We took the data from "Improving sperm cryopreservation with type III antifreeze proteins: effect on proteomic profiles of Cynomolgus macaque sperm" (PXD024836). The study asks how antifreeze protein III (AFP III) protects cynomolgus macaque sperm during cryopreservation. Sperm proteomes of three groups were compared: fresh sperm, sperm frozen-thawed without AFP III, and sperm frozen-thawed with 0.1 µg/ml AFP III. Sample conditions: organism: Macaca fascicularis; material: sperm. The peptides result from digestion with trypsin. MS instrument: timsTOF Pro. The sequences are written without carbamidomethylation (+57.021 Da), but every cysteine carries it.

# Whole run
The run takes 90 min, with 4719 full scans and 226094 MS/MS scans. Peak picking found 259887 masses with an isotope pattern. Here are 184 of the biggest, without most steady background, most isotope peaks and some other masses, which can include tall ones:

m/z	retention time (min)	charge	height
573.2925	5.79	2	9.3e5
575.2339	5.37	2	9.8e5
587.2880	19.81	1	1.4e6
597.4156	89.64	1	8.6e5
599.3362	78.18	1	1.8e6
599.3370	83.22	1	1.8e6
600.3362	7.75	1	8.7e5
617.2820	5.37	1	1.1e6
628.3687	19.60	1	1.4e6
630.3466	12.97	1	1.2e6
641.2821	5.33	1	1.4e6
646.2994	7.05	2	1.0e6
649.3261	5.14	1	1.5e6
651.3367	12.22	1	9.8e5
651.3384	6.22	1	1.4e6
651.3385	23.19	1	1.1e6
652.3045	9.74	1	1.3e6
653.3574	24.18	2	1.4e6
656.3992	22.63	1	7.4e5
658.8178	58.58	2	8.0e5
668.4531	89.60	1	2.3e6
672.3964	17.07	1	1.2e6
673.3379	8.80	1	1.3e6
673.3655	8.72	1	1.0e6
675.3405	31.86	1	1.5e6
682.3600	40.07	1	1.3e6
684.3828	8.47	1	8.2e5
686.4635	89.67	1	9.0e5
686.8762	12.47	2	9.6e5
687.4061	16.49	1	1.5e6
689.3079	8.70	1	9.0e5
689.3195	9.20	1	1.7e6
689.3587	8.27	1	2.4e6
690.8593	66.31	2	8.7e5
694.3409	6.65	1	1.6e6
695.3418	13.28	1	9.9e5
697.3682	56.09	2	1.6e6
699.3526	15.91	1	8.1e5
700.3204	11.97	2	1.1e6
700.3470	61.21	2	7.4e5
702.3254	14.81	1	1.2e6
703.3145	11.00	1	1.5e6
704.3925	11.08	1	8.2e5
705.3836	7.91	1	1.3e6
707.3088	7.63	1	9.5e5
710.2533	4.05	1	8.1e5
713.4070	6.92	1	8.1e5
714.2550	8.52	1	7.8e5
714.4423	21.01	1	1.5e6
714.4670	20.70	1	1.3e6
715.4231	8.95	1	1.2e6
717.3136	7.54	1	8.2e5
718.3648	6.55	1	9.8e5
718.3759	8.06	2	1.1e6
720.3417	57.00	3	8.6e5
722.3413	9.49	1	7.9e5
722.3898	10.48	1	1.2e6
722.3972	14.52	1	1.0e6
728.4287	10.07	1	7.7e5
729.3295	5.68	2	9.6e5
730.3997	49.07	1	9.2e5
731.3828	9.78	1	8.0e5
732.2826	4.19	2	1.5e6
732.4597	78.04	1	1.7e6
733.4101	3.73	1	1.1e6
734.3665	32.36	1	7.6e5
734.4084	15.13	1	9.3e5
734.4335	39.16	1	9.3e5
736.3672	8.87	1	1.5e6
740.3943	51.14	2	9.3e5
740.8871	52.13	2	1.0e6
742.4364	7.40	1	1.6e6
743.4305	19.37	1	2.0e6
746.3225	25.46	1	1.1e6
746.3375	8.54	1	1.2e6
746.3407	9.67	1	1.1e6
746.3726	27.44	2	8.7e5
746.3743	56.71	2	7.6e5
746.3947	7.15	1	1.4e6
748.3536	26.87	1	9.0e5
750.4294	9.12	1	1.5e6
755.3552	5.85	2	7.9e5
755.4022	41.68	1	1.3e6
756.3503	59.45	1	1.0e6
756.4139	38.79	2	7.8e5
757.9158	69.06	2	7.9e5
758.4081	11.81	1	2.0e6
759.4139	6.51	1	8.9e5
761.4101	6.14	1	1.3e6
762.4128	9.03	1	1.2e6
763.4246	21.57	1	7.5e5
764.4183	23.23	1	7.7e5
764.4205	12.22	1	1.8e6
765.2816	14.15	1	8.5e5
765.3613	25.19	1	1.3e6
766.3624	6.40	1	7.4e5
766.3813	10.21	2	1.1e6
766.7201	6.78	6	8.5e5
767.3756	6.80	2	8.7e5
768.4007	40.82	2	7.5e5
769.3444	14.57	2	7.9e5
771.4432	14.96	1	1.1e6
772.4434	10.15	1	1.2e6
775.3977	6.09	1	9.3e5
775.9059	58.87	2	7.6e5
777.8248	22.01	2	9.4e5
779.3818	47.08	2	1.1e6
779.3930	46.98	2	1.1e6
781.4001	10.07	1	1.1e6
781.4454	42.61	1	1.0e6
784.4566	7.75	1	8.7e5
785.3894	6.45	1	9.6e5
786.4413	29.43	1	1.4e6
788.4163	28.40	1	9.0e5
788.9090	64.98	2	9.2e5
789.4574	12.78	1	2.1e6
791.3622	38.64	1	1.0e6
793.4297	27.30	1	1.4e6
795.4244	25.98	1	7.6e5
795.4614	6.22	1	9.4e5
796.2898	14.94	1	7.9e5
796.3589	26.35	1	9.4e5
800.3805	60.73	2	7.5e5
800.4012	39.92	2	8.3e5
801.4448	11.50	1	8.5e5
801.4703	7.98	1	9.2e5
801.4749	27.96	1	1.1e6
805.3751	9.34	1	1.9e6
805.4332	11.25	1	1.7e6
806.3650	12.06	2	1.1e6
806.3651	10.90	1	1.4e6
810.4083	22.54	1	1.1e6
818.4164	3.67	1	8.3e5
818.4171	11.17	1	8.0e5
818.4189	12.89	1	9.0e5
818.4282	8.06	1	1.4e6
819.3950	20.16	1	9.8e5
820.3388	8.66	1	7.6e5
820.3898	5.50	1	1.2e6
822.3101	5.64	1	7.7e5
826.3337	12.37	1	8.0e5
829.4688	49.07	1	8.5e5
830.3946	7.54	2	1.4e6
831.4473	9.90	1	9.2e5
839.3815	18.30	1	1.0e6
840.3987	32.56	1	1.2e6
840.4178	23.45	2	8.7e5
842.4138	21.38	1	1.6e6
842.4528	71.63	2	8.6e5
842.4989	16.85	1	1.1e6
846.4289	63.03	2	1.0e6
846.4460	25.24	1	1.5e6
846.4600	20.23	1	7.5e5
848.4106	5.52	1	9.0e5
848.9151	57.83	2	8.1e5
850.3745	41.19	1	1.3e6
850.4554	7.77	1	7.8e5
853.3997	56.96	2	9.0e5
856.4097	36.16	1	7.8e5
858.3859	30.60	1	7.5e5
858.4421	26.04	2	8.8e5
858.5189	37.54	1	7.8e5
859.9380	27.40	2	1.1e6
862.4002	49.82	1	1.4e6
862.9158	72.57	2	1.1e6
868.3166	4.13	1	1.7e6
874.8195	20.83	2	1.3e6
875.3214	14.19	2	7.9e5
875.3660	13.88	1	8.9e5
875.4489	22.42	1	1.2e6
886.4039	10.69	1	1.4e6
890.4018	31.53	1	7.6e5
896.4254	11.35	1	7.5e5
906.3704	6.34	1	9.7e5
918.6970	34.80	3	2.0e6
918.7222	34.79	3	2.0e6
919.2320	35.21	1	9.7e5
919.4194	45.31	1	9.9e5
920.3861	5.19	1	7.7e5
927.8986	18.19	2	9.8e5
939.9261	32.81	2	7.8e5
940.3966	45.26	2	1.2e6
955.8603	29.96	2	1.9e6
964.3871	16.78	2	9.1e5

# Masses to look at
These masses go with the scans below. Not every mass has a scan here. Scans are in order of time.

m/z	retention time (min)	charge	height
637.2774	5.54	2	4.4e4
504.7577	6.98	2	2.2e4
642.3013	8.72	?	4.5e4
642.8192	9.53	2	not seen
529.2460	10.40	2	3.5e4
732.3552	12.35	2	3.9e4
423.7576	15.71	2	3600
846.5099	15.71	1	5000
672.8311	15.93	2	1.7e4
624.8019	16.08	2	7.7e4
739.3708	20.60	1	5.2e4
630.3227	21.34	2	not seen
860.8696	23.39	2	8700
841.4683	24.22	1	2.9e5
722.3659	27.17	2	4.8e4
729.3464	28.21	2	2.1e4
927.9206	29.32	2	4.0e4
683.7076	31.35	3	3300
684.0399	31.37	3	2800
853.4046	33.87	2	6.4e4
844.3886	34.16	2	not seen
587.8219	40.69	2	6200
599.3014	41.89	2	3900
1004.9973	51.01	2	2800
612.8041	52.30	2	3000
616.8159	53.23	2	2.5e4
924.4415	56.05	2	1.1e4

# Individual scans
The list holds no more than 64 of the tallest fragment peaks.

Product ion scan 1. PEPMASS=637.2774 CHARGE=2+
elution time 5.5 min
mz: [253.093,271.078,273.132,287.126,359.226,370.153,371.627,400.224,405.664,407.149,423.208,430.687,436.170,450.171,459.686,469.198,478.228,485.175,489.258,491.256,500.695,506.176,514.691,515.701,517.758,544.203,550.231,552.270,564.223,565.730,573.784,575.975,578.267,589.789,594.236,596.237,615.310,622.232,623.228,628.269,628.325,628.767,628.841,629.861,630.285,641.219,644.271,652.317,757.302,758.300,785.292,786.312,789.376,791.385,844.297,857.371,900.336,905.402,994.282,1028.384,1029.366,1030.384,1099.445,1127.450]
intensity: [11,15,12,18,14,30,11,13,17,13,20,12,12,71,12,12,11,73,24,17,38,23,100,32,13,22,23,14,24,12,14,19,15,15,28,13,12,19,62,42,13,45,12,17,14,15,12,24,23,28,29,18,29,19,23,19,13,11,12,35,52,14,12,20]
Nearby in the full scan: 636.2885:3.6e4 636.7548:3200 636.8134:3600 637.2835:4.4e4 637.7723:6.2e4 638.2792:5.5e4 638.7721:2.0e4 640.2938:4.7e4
Labelled peaks:
y4: 489.26
y5: 652.32
y6: 789.38
b4: 485.18
b5: 622.23
b6: 785.29
b7^2: 450.17
b8: 1028.38
b8^2: 514.69
b9: 1127.45
b9^2: 564.22
b2-H2O: 271.08
b3-H2O: 370.15
b8-NH3^2: 506.18
a5: 594.24
a6: 757.30
a9: 1099.45
precursor-H2O^2: 628.27
precursor-NH3^2: 628.77
int. YNE: 407.15
Interpretation: QCVD[Dehydrated]HYNEVK (prob. 85%)

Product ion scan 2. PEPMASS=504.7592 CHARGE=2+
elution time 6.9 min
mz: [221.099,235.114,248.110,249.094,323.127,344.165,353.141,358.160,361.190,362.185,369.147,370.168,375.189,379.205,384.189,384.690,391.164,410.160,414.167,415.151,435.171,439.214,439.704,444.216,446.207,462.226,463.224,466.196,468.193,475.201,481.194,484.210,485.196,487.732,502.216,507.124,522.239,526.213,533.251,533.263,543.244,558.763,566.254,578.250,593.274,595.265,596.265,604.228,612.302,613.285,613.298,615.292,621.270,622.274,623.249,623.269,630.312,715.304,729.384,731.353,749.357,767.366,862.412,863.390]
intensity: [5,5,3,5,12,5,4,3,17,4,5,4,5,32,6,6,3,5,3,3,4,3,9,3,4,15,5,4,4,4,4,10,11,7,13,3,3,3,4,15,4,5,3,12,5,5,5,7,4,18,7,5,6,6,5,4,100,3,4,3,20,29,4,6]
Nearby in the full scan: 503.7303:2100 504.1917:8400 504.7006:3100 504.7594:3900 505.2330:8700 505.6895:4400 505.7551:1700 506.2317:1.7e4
Labelled peaks:
y4: 462.23
y5: 533.26
y6: 630.31
y7: 767.37
y7^2: 384.19
b3: 379.21
b8: 862.41
y4-H2O: 444.22
y6-H2O: 612.30
y6-NH3: 613.29
y7-H2O: 749.36
y8-H2O^2: 439.21
y8-NH3^2: 439.70
b3-H2O: 361.19
int. PASN: 370.17
int. PASNN: 484.21
Interpretation: LQHPASNNK (prob. 99%)

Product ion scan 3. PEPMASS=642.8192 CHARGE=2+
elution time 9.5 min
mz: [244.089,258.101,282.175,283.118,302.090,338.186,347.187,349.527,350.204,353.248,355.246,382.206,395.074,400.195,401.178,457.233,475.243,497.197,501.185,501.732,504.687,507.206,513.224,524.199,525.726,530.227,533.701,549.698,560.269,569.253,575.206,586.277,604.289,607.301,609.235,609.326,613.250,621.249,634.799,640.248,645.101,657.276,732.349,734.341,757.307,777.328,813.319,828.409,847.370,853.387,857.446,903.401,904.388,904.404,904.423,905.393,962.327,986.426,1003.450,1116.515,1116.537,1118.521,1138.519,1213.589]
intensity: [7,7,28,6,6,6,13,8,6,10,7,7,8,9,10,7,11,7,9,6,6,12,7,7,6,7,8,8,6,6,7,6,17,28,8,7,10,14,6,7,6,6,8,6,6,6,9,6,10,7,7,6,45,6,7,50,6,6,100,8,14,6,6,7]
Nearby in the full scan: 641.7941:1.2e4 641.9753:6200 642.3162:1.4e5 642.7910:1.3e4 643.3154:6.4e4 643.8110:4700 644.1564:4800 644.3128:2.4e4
Labelled peaks:
y3: 347.19
y4: 475.24
y5: 604.29
y6: 732.35
y7: 847.37
y8: 904.40
y9: 1003.45
y10: 1116.54
y11: 1213.59
y11^2: 607.30
b3: 282.18
b11: 1138.52
y4-H2O: 457.23
y5-H2O: 586.28
y9-NH3: 986.43
int. DQEQ: 501.19
Interpretation: APIVGDQEQAEK (prob. 99%)

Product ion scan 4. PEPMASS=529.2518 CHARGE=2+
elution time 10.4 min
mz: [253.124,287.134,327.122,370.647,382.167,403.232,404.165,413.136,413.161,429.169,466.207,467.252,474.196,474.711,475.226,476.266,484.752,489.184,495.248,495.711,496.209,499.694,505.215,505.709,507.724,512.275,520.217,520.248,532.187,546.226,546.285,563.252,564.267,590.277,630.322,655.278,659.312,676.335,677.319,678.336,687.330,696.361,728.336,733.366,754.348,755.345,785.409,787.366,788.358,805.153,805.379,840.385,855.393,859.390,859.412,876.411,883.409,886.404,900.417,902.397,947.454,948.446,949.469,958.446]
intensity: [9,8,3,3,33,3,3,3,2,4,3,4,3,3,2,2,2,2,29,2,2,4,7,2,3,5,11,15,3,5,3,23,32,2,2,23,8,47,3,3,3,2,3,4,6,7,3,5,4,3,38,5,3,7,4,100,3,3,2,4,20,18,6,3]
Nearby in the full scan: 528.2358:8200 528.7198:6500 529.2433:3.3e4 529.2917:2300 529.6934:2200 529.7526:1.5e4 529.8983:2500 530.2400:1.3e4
Labelled peaks: no assignments
Interpretation: unknown

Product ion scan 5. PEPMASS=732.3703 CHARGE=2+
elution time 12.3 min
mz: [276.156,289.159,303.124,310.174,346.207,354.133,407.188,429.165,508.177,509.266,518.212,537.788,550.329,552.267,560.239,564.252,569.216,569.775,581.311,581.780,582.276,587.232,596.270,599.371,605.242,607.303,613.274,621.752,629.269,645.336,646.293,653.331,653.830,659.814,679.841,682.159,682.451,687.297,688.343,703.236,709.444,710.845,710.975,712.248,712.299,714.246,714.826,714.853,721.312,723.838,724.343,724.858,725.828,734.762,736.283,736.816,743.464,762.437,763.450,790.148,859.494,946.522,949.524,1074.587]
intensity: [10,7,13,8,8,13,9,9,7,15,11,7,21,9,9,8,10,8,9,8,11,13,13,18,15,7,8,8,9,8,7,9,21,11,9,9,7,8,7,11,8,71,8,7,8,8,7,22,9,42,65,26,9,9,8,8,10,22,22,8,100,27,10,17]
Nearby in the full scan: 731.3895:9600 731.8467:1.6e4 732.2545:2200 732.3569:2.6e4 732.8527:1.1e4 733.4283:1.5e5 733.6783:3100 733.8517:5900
Labelled peaks:
y2: 310.17
y6: 762.44
y7: 859.49
y8: 946.52
y9: 1074.59
y9^2: 537.79
y10^2: 581.31
y12^2: 653.33
b4: 303.12
b6: 518.21
b7: 605.24
y13-NH3^2: 688.34
b7-H2O: 587.23
int. PPNLK: 550.33
Interpretation: ASGSSQSPPNLKYK (prob. 99%)

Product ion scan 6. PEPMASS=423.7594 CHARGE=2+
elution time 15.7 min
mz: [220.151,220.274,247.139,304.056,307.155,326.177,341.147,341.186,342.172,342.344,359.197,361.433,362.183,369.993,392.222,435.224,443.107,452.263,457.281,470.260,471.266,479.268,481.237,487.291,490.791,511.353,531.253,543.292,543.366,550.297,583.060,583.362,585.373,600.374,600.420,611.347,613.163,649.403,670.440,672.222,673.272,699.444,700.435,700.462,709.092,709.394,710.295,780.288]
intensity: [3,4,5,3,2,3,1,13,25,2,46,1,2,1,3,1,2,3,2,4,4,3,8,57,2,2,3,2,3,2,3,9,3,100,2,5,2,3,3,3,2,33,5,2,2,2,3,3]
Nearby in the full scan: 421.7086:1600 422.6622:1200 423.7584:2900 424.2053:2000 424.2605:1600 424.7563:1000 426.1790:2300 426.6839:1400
Labelled peaks:
y3: 359.20
y4: 487.29
y5: 600.37
y6: 699.44
b2: 247.14
b5: 585.37
y3-H2O: 341.19
y3-NH3: 342.17
y4-NH3: 470.26
Interpretation: FVIKPSR (prob. 99%)

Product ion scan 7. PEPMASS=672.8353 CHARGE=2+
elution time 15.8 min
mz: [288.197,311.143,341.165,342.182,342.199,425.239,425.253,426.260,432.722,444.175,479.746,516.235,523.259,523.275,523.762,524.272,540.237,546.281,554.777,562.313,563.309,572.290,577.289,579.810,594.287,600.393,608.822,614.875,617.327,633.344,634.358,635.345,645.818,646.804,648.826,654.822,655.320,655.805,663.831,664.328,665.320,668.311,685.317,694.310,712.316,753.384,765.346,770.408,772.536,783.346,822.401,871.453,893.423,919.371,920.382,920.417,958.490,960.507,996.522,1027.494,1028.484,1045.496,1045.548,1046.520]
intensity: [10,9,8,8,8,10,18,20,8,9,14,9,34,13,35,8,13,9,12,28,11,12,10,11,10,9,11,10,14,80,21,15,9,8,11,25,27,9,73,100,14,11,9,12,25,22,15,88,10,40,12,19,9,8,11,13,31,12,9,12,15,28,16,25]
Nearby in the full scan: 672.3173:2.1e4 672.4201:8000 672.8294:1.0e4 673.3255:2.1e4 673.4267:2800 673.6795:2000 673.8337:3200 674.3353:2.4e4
Labelled peaks:
y2: 288.20
y3: 425.25
y4: 562.31
y5: 633.34
y6: 770.41
y7: 871.45
y8: 958.49
y8^2: 479.75
y9: 1045.55
y9^2: 523.28
y10^2: 579.81
b7: 712.32
b8: 783.35
b9: 920.42
y6-NH3: 753.38
y9-H2O: 1027.49
y9-NH3: 1028.48
b7-H2O: 694.31
b8-H2O: 765.35
precursor-H2O^2: 663.83
precursor-NH3^2: 664.33
Interpretation: EGISSTHAHHLR (prob. 99%)

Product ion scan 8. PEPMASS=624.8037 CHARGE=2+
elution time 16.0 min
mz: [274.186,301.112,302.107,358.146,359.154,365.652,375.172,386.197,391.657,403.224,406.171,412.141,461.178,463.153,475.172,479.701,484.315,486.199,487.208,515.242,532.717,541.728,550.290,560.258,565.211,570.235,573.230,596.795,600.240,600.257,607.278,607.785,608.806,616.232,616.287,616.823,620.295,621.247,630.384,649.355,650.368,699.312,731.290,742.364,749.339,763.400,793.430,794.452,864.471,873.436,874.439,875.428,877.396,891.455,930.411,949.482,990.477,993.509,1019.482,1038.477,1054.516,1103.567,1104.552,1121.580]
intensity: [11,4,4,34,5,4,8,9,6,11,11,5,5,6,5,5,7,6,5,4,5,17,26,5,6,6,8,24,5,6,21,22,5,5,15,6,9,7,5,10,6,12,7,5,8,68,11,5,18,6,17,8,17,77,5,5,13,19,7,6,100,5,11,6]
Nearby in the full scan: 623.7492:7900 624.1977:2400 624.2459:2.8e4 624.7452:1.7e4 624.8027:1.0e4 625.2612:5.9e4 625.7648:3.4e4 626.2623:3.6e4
Labelled peaks:
y2: 274.19
y3: 403.22
y4: 550.29
y5: 649.36
y6: 763.40
y7: 891.46
y8: 1054.52
b3: 358.15
b4: 486.20
b5: 600.24
b6: 699.31
y3-NH3: 386.20
b8-NH3^2: 479.70
precursor-NH3^2: 616.29
Interpretation: GHYQNVFEVR (prob. 99%)
Probably mixed in: KQEAYEQLLK, 2+, precursor 625.33. Ions: b5 620.30, b6 749.34, y6 793.43, y7 864.47, b7 877.40, b8 990.48, y8 993.51

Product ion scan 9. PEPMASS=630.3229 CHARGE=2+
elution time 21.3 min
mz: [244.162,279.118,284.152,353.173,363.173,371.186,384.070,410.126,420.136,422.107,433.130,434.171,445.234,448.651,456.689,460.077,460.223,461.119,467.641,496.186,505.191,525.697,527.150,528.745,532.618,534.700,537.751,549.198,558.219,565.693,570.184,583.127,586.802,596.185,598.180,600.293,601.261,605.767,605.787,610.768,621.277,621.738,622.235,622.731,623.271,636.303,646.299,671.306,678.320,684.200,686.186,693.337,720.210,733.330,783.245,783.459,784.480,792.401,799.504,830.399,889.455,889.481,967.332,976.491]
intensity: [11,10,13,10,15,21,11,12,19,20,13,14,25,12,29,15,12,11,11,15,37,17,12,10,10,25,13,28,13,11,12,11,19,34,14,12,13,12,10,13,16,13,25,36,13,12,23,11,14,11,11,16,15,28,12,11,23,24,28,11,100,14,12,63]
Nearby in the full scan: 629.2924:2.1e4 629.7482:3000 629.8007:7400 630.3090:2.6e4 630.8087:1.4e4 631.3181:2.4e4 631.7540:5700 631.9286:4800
Labelled peaks:
y2: 244.16
y6: 792.40
y7: 889.48
y7^2: 445.23
y8: 976.49
y10^2: 586.80
b3: 284.15
b4: 371.19
b7: 693.34
b8: 830.40
y5-NH3: 678.32
b4-H2O: 353.17
Interpretation: SPVSPPQHWPK (prob. 99%)

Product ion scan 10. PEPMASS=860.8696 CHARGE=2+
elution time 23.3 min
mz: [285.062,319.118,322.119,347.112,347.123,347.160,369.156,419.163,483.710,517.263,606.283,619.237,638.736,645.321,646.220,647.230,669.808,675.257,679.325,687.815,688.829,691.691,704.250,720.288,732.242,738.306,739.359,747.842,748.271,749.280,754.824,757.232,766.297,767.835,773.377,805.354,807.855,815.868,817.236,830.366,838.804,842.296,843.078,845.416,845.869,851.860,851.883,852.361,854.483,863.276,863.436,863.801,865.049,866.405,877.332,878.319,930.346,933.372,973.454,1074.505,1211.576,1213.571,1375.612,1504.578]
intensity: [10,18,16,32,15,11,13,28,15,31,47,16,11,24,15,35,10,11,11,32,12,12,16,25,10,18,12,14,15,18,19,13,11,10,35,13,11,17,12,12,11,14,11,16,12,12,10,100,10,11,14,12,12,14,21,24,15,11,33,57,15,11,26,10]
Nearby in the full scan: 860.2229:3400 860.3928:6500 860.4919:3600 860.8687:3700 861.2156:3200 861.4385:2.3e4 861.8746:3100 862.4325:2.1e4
Labelled peaks:
y3: 347.16
y5: 517.26
y6: 645.32
y7: 773.38
y9: 973.45
y10: 1074.51
y11: 1211.58
y11^2: 606.28
y12^2: 687.82
y13^2: 767.84
b2: 347.11
b4: 647.23
b5: 748.27
b7-H2O: 930.35
a2: 319.12
a4: 619.24
precursor-H2O^2: 851.86
precursor-NH3^2: 852.36
Interpretation: WCYHTEAQQGLDGR (prob. 99%)

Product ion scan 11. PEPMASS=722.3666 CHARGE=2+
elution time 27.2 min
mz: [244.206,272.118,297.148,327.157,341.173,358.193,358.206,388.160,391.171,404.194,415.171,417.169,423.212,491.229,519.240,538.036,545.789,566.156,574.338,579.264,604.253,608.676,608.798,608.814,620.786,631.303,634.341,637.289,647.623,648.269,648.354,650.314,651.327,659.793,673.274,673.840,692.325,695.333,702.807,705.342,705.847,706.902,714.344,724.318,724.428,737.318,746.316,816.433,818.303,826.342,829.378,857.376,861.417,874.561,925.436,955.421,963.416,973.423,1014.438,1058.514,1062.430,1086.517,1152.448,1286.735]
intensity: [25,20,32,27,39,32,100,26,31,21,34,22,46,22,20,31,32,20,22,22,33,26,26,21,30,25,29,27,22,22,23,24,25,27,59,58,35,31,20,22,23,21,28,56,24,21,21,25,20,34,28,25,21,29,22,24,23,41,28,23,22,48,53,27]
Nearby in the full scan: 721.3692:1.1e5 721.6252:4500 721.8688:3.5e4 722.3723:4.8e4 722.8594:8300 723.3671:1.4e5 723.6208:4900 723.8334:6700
Labelled peaks: no assignments
Interpretation: unidentified

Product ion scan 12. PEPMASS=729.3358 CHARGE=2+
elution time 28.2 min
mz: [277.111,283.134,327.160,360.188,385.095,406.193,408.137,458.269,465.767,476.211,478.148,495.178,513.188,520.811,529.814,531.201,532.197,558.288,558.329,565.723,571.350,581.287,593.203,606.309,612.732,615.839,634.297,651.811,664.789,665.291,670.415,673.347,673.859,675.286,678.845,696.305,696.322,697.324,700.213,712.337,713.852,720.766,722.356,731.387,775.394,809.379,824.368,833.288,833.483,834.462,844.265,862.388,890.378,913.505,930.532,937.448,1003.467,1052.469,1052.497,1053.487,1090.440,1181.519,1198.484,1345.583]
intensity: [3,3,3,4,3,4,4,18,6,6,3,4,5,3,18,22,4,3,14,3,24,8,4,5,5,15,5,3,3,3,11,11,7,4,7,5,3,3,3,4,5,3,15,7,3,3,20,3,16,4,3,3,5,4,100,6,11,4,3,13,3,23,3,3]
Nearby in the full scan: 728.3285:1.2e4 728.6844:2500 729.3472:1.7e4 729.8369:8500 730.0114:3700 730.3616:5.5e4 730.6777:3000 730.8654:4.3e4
Labelled peaks:
y5: 581.29
y6: 696.32
y7: 824.37
y8: 937.45
y9: 1052.47
y10: 1181.52
b3: 406.19
b5: 634.30
a5: 606.31
Interpretation: IYEDIQDYEAAK (prob. 90%)

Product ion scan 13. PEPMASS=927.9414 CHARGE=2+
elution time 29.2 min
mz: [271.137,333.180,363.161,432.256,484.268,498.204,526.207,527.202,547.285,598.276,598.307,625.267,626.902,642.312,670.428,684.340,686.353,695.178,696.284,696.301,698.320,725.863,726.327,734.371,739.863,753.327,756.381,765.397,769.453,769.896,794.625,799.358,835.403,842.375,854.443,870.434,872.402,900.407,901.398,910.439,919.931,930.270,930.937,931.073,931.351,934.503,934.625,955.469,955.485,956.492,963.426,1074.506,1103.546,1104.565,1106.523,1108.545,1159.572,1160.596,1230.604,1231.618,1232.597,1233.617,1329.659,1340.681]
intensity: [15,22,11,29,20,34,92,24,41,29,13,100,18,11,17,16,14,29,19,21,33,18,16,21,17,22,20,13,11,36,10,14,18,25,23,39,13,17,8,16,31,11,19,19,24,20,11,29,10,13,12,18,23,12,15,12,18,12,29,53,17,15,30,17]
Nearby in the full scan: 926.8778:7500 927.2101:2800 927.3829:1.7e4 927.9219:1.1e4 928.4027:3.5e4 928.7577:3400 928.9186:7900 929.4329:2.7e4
Labelled peaks:
y3: 333.18
y4: 432.26
y5: 547.29
y6: 684.34
y8: 854.44
y9: 955.49
y11: 1159.57
y12: 1230.60
y13: 1329.66
y17^2: 870.43
b5: 526.21
b6: 625.27
b7: 696.30
b8: 753.33
b9: 900.41
a9: 872.40
Interpretation: DAMAHVAGFTVAHDVSAR (prob. 99%)

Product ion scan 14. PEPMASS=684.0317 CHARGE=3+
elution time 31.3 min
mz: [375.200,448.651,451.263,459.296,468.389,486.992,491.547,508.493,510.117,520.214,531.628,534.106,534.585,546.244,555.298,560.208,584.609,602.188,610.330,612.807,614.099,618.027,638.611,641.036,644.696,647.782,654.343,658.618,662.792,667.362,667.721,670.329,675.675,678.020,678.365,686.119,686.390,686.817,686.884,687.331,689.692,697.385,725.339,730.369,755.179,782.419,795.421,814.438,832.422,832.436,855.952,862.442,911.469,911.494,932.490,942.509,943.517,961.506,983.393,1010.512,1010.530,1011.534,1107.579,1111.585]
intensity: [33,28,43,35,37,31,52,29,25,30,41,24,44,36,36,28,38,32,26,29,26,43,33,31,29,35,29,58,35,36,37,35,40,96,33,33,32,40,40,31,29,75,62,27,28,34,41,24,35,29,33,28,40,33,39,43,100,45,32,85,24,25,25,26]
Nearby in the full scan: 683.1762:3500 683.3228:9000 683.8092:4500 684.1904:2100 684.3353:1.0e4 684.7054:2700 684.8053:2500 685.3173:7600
Labelled peaks:
y8: 1011.53
y13^2: 782.42
y17^2: 961.51
b8: 814.44
y10-NH3^2: 610.33
precursor-NH3^3: 678.37
Interpretation: KGSLTPTEKPTN[Deamidated]VQVFFR (prob. 30%); KGSLTPTEKPTNVQ[Deamidated]VFFR (prob. 20%)

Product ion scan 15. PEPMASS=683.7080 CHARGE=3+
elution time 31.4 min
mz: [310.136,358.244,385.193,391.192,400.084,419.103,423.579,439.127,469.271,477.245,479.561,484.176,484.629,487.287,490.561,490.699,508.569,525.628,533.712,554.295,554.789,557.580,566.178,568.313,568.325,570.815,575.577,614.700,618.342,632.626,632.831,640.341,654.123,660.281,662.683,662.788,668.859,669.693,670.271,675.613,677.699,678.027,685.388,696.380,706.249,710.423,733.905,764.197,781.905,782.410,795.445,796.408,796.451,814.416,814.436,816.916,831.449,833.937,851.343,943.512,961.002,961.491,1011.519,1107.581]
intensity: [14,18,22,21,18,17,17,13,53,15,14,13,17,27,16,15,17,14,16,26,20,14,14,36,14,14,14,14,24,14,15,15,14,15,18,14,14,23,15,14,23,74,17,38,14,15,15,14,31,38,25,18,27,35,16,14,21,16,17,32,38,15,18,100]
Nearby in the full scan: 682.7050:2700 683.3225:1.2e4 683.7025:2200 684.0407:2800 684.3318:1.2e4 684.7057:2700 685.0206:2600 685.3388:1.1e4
Labelled peaks:
y4: 568.33
y5: 696.38
y6: 795.45
y9: 1107.58
y9^2: 554.30
y10^2: 618.34
y13^2: 781.91
y17^2: 961.00
b5: 487.29
b7: 685.39
b8: 814.44
b11^2: 570.82
b5-H2O: 469.27
b8-H2O: 796.41
b13-NH3^2: 668.86
b15-NH3^2: 782.41
precursor-H2O^3: 677.70
precursor-NH3^3: 678.03
Interpretation: KGSLTPTEKPTNVQVFFR (prob. 90%)

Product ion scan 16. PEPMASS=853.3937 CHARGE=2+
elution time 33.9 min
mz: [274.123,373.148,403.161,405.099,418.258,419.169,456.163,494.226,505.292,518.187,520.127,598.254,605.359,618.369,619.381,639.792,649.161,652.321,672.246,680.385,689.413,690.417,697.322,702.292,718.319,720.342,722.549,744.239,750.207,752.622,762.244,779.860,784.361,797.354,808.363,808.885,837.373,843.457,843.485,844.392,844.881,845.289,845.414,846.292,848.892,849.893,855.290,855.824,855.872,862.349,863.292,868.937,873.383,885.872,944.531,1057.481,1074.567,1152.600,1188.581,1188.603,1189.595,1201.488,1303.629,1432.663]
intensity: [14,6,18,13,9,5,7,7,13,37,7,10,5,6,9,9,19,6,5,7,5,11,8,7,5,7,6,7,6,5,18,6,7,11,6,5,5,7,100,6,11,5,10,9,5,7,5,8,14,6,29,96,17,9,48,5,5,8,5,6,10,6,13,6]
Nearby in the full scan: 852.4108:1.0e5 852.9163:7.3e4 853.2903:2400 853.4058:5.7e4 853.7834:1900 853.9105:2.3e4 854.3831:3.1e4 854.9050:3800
Labelled peaks:
y4: 418.26
y5: 505.29
y6: 618.37
y7: 689.41
y9: 843.49
y10: 944.53
y12: 1188.60
y13: 1303.63
y13^2: 652.32
y14: 1432.66
b2: 274.12
b3: 403.16
b4: 518.19
b6: 762.24
b7: 863.29
b11: 1201.49
b6-H2O: 744.24
b7-H2O: 845.29
precursor-H2O^2: 844.39
precursor-NH3^2: 844.88
int. CEDD: 520.13
Interpretation: LCEDDETPGALSGLTK (prob. 99%)

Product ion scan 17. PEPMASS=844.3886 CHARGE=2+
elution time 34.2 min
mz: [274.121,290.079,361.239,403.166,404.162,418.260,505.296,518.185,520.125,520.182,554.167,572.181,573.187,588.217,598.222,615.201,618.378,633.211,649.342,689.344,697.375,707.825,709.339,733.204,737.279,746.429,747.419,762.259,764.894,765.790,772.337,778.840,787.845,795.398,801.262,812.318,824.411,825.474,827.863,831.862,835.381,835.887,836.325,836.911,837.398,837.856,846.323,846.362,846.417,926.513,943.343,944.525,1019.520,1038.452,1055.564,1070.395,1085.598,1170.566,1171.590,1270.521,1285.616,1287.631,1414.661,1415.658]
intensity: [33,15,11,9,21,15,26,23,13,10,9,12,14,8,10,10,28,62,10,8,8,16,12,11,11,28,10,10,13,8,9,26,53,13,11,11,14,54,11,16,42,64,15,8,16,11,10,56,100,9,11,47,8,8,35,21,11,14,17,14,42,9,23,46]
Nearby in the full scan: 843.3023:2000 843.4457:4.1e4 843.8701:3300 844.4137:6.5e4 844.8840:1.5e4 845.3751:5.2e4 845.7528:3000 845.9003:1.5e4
Labelled peaks: no assignments
Interpretation: unknown

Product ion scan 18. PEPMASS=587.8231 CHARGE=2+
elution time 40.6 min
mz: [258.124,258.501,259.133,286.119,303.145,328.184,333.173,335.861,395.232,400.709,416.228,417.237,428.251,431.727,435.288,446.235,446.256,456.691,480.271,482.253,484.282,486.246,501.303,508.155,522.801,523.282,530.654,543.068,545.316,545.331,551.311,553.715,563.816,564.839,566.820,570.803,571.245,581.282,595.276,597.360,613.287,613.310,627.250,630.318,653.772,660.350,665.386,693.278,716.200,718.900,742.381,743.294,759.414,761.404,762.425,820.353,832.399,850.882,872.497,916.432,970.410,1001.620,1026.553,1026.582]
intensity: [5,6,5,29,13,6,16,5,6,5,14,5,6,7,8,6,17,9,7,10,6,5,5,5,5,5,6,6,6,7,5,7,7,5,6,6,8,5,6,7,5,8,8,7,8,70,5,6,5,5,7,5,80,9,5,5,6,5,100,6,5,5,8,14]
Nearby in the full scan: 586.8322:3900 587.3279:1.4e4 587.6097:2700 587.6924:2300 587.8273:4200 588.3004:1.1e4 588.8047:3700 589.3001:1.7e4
Labelled peaks:
y3: 333.17
y4: 446.26
y6: 660.35
y7: 759.41
y8: 872.50
b2: 303.15
b3: 416.23
b5: 630.32
b2-NH3: 286.12
int. IVD: 328.18
Interpretation: MK[Carbamyl]IVDVIGEK (prob. 90%)

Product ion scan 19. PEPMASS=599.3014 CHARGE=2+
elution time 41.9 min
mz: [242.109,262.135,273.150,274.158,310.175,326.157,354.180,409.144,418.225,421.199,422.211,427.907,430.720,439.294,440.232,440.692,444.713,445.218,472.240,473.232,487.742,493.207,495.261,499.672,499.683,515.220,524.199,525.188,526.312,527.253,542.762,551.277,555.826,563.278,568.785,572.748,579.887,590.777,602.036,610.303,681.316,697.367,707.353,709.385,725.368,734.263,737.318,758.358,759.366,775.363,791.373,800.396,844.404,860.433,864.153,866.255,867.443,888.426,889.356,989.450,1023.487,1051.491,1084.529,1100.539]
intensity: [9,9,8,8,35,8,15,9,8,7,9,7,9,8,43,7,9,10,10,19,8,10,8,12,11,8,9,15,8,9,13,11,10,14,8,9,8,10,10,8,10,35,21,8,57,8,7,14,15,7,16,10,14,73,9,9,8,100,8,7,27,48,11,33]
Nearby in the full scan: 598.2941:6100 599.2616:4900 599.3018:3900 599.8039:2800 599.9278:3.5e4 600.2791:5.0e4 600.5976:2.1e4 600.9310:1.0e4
Labelled peaks:
y2: 310.18
y3: 473.23
y6: 758.36
y8: 1100.54
b3: 440.23
b6: 725.37
b7: 888.43
b7^2: 444.71
b8: 1051.49
b6-H2O: 707.35
b6-H2O^2: 354.18
a6: 697.37
a7: 860.43
a8: 1023.49
precursor-NH3^2: 590.78
b7^2+i: 445.22
Interpretation: PWRPSTYYK (prob. 95%)

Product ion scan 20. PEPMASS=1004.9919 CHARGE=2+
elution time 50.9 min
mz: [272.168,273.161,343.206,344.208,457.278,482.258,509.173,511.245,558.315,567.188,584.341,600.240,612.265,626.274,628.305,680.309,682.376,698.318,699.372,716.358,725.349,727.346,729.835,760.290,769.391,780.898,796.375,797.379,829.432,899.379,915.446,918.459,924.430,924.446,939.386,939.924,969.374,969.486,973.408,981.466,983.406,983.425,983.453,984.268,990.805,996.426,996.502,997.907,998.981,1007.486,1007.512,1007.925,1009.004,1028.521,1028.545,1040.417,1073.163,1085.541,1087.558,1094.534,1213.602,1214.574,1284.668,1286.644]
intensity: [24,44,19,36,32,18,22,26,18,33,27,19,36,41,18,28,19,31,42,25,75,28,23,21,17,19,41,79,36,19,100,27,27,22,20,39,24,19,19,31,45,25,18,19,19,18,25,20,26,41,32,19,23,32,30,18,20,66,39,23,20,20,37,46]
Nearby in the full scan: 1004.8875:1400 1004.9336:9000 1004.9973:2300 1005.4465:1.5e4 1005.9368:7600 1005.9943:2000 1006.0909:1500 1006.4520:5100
Labelled peaks:
y2: 272.17
y3: 343.21
y5: 584.34
y6: 699.37
y8: 915.45
y9: 1028.55
y10: 1085.54
y11: 1213.60
y12: 1284.67
y14^2: 780.90
b5: 612.27
b6: 725.35
b7: 796.38
b8: 924.45
b9: 981.47
b10: 1094.53
precursor-NH3^2: 996.50
Interpretation: VADYYIAQGLSEDQLAPR (prob. 99%)

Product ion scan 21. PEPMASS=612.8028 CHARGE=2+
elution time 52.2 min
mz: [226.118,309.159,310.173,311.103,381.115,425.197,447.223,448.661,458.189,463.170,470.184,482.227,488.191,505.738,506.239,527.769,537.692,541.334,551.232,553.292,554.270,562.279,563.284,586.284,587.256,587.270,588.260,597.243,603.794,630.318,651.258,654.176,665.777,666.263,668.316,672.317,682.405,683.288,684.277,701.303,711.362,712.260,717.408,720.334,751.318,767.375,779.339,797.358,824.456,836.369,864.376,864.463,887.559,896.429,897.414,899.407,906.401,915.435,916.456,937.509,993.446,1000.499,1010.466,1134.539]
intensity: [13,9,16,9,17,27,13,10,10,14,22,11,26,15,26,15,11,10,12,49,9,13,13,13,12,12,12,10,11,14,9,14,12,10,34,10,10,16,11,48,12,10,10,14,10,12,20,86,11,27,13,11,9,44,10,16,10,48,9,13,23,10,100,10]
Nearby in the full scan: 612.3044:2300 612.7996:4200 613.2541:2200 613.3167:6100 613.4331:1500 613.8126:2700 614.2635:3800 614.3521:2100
Labelled peaks:
y2: 310.17
y3: 425.20
y4: 553.29
y5: 668.32
y6: 797.36
y7: 896.43
y8: 1010.47
y8^2: 505.74
y9^2: 562.28
b6: 672.32
b8: 915.44
y8-NH3: 993.45
b8-H2O: 897.41
precursor-H2O^2: 603.79
int. EDKD: 488.19
Interpretation: TLNVEDKDYK (prob. 99%)

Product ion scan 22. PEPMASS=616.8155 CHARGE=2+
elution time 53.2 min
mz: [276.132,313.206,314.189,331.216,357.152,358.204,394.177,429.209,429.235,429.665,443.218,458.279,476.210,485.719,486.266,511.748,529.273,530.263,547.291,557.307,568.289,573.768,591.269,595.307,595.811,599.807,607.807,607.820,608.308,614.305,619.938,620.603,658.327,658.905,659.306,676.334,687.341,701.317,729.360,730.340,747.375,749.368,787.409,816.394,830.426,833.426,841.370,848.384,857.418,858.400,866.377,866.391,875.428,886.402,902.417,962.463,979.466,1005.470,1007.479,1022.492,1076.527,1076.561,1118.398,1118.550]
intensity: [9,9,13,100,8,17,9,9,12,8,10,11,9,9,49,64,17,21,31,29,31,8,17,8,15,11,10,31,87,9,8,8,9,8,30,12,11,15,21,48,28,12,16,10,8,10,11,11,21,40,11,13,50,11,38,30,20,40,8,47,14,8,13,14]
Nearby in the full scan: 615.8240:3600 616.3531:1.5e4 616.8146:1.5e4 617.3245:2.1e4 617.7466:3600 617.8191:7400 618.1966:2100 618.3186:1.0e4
Labelled peaks:
y2: 331.22
y4: 547.29
y5: 676.33
y6: 747.38
y7: 875.43
y8: 1022.49
y8^2: 511.75
y9^2: 568.29
b3: 358.20
b4: 486.27
b5: 557.31
b7: 787.41
b8: 902.42
y2-H2O: 313.21
y2-NH3: 314.19
y4-H2O: 529.27
y4-NH3: 530.26
y5-H2O: 658.33
y5-NH3: 659.31
y6-H2O: 729.36
y6-NH3: 730.34
y7-H2O: 857.42
y7-NH3: 858.40
y7-H2O^2: 429.21
y8-NH3: 1005.47
y9-NH3: 1118.55
precursor-H2O^2: 607.82
precursor-NH3^2: 608.31
int. FQ: 276.13
int. FQAE: 476.21
Interpretation: PLFQAETDRR (prob. 99%)

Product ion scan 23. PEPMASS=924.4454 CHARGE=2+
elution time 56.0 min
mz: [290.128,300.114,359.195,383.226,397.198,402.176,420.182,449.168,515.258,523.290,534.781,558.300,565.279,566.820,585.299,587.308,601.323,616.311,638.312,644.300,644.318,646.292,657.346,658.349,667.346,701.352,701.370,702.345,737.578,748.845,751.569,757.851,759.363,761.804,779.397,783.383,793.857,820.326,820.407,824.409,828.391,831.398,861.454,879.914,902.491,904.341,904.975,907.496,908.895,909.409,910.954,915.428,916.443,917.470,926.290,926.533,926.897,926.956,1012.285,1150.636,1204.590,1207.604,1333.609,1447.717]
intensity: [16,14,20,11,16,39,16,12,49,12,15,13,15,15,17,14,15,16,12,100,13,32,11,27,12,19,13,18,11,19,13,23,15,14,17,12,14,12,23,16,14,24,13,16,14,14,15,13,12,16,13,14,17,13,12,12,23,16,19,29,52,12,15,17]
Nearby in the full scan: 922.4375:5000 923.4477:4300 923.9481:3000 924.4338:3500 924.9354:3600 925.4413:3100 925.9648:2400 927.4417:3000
Labelled peaks:
y11: 1204.59
b3: 402.18
b4: 515.26
b5: 644.30
Interpretation: CLQLEPDLTNVMATSR (prob. 80%)

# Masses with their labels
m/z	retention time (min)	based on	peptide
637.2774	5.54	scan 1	QCVD[Dehydrated]HYNEVK
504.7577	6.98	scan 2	LQHPASNNK
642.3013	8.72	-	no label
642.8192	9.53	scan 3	APIVGDQEQAEK
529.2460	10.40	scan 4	no label
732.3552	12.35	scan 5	ASGSSQSPPNLKYK
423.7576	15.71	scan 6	FVIKPSR
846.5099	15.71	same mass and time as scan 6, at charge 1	FVIKPSR
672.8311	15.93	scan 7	EGISSTHAHHLR
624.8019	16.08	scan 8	GHYQNVFEVR
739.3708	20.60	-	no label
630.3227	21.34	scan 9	SPVSPPQHWPK
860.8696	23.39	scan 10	WCYHTEAQQGLDGR
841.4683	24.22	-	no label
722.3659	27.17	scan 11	no label
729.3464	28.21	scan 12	IYEDIQDYEAAK
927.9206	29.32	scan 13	DAMAHVAGFTVAHDVSAR
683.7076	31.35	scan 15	KGSLTPTEKPTNVQVFFR
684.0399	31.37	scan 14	KGSLTPTEKPTN[Deamidated]VQVFFR (only a guess)
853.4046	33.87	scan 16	LCEDDETPGALSGLTK
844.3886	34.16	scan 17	no label
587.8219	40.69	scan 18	MK[Carbamyl]IVDVIGEK
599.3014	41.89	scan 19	PWRPSTYYK
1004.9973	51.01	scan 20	VADYYIAQGLSEDQLAPR
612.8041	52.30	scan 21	TLNVEDKDYK
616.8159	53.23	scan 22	PLFQAETDRR
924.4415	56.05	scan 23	CLQLEPDLTNVMATSR (uncertain)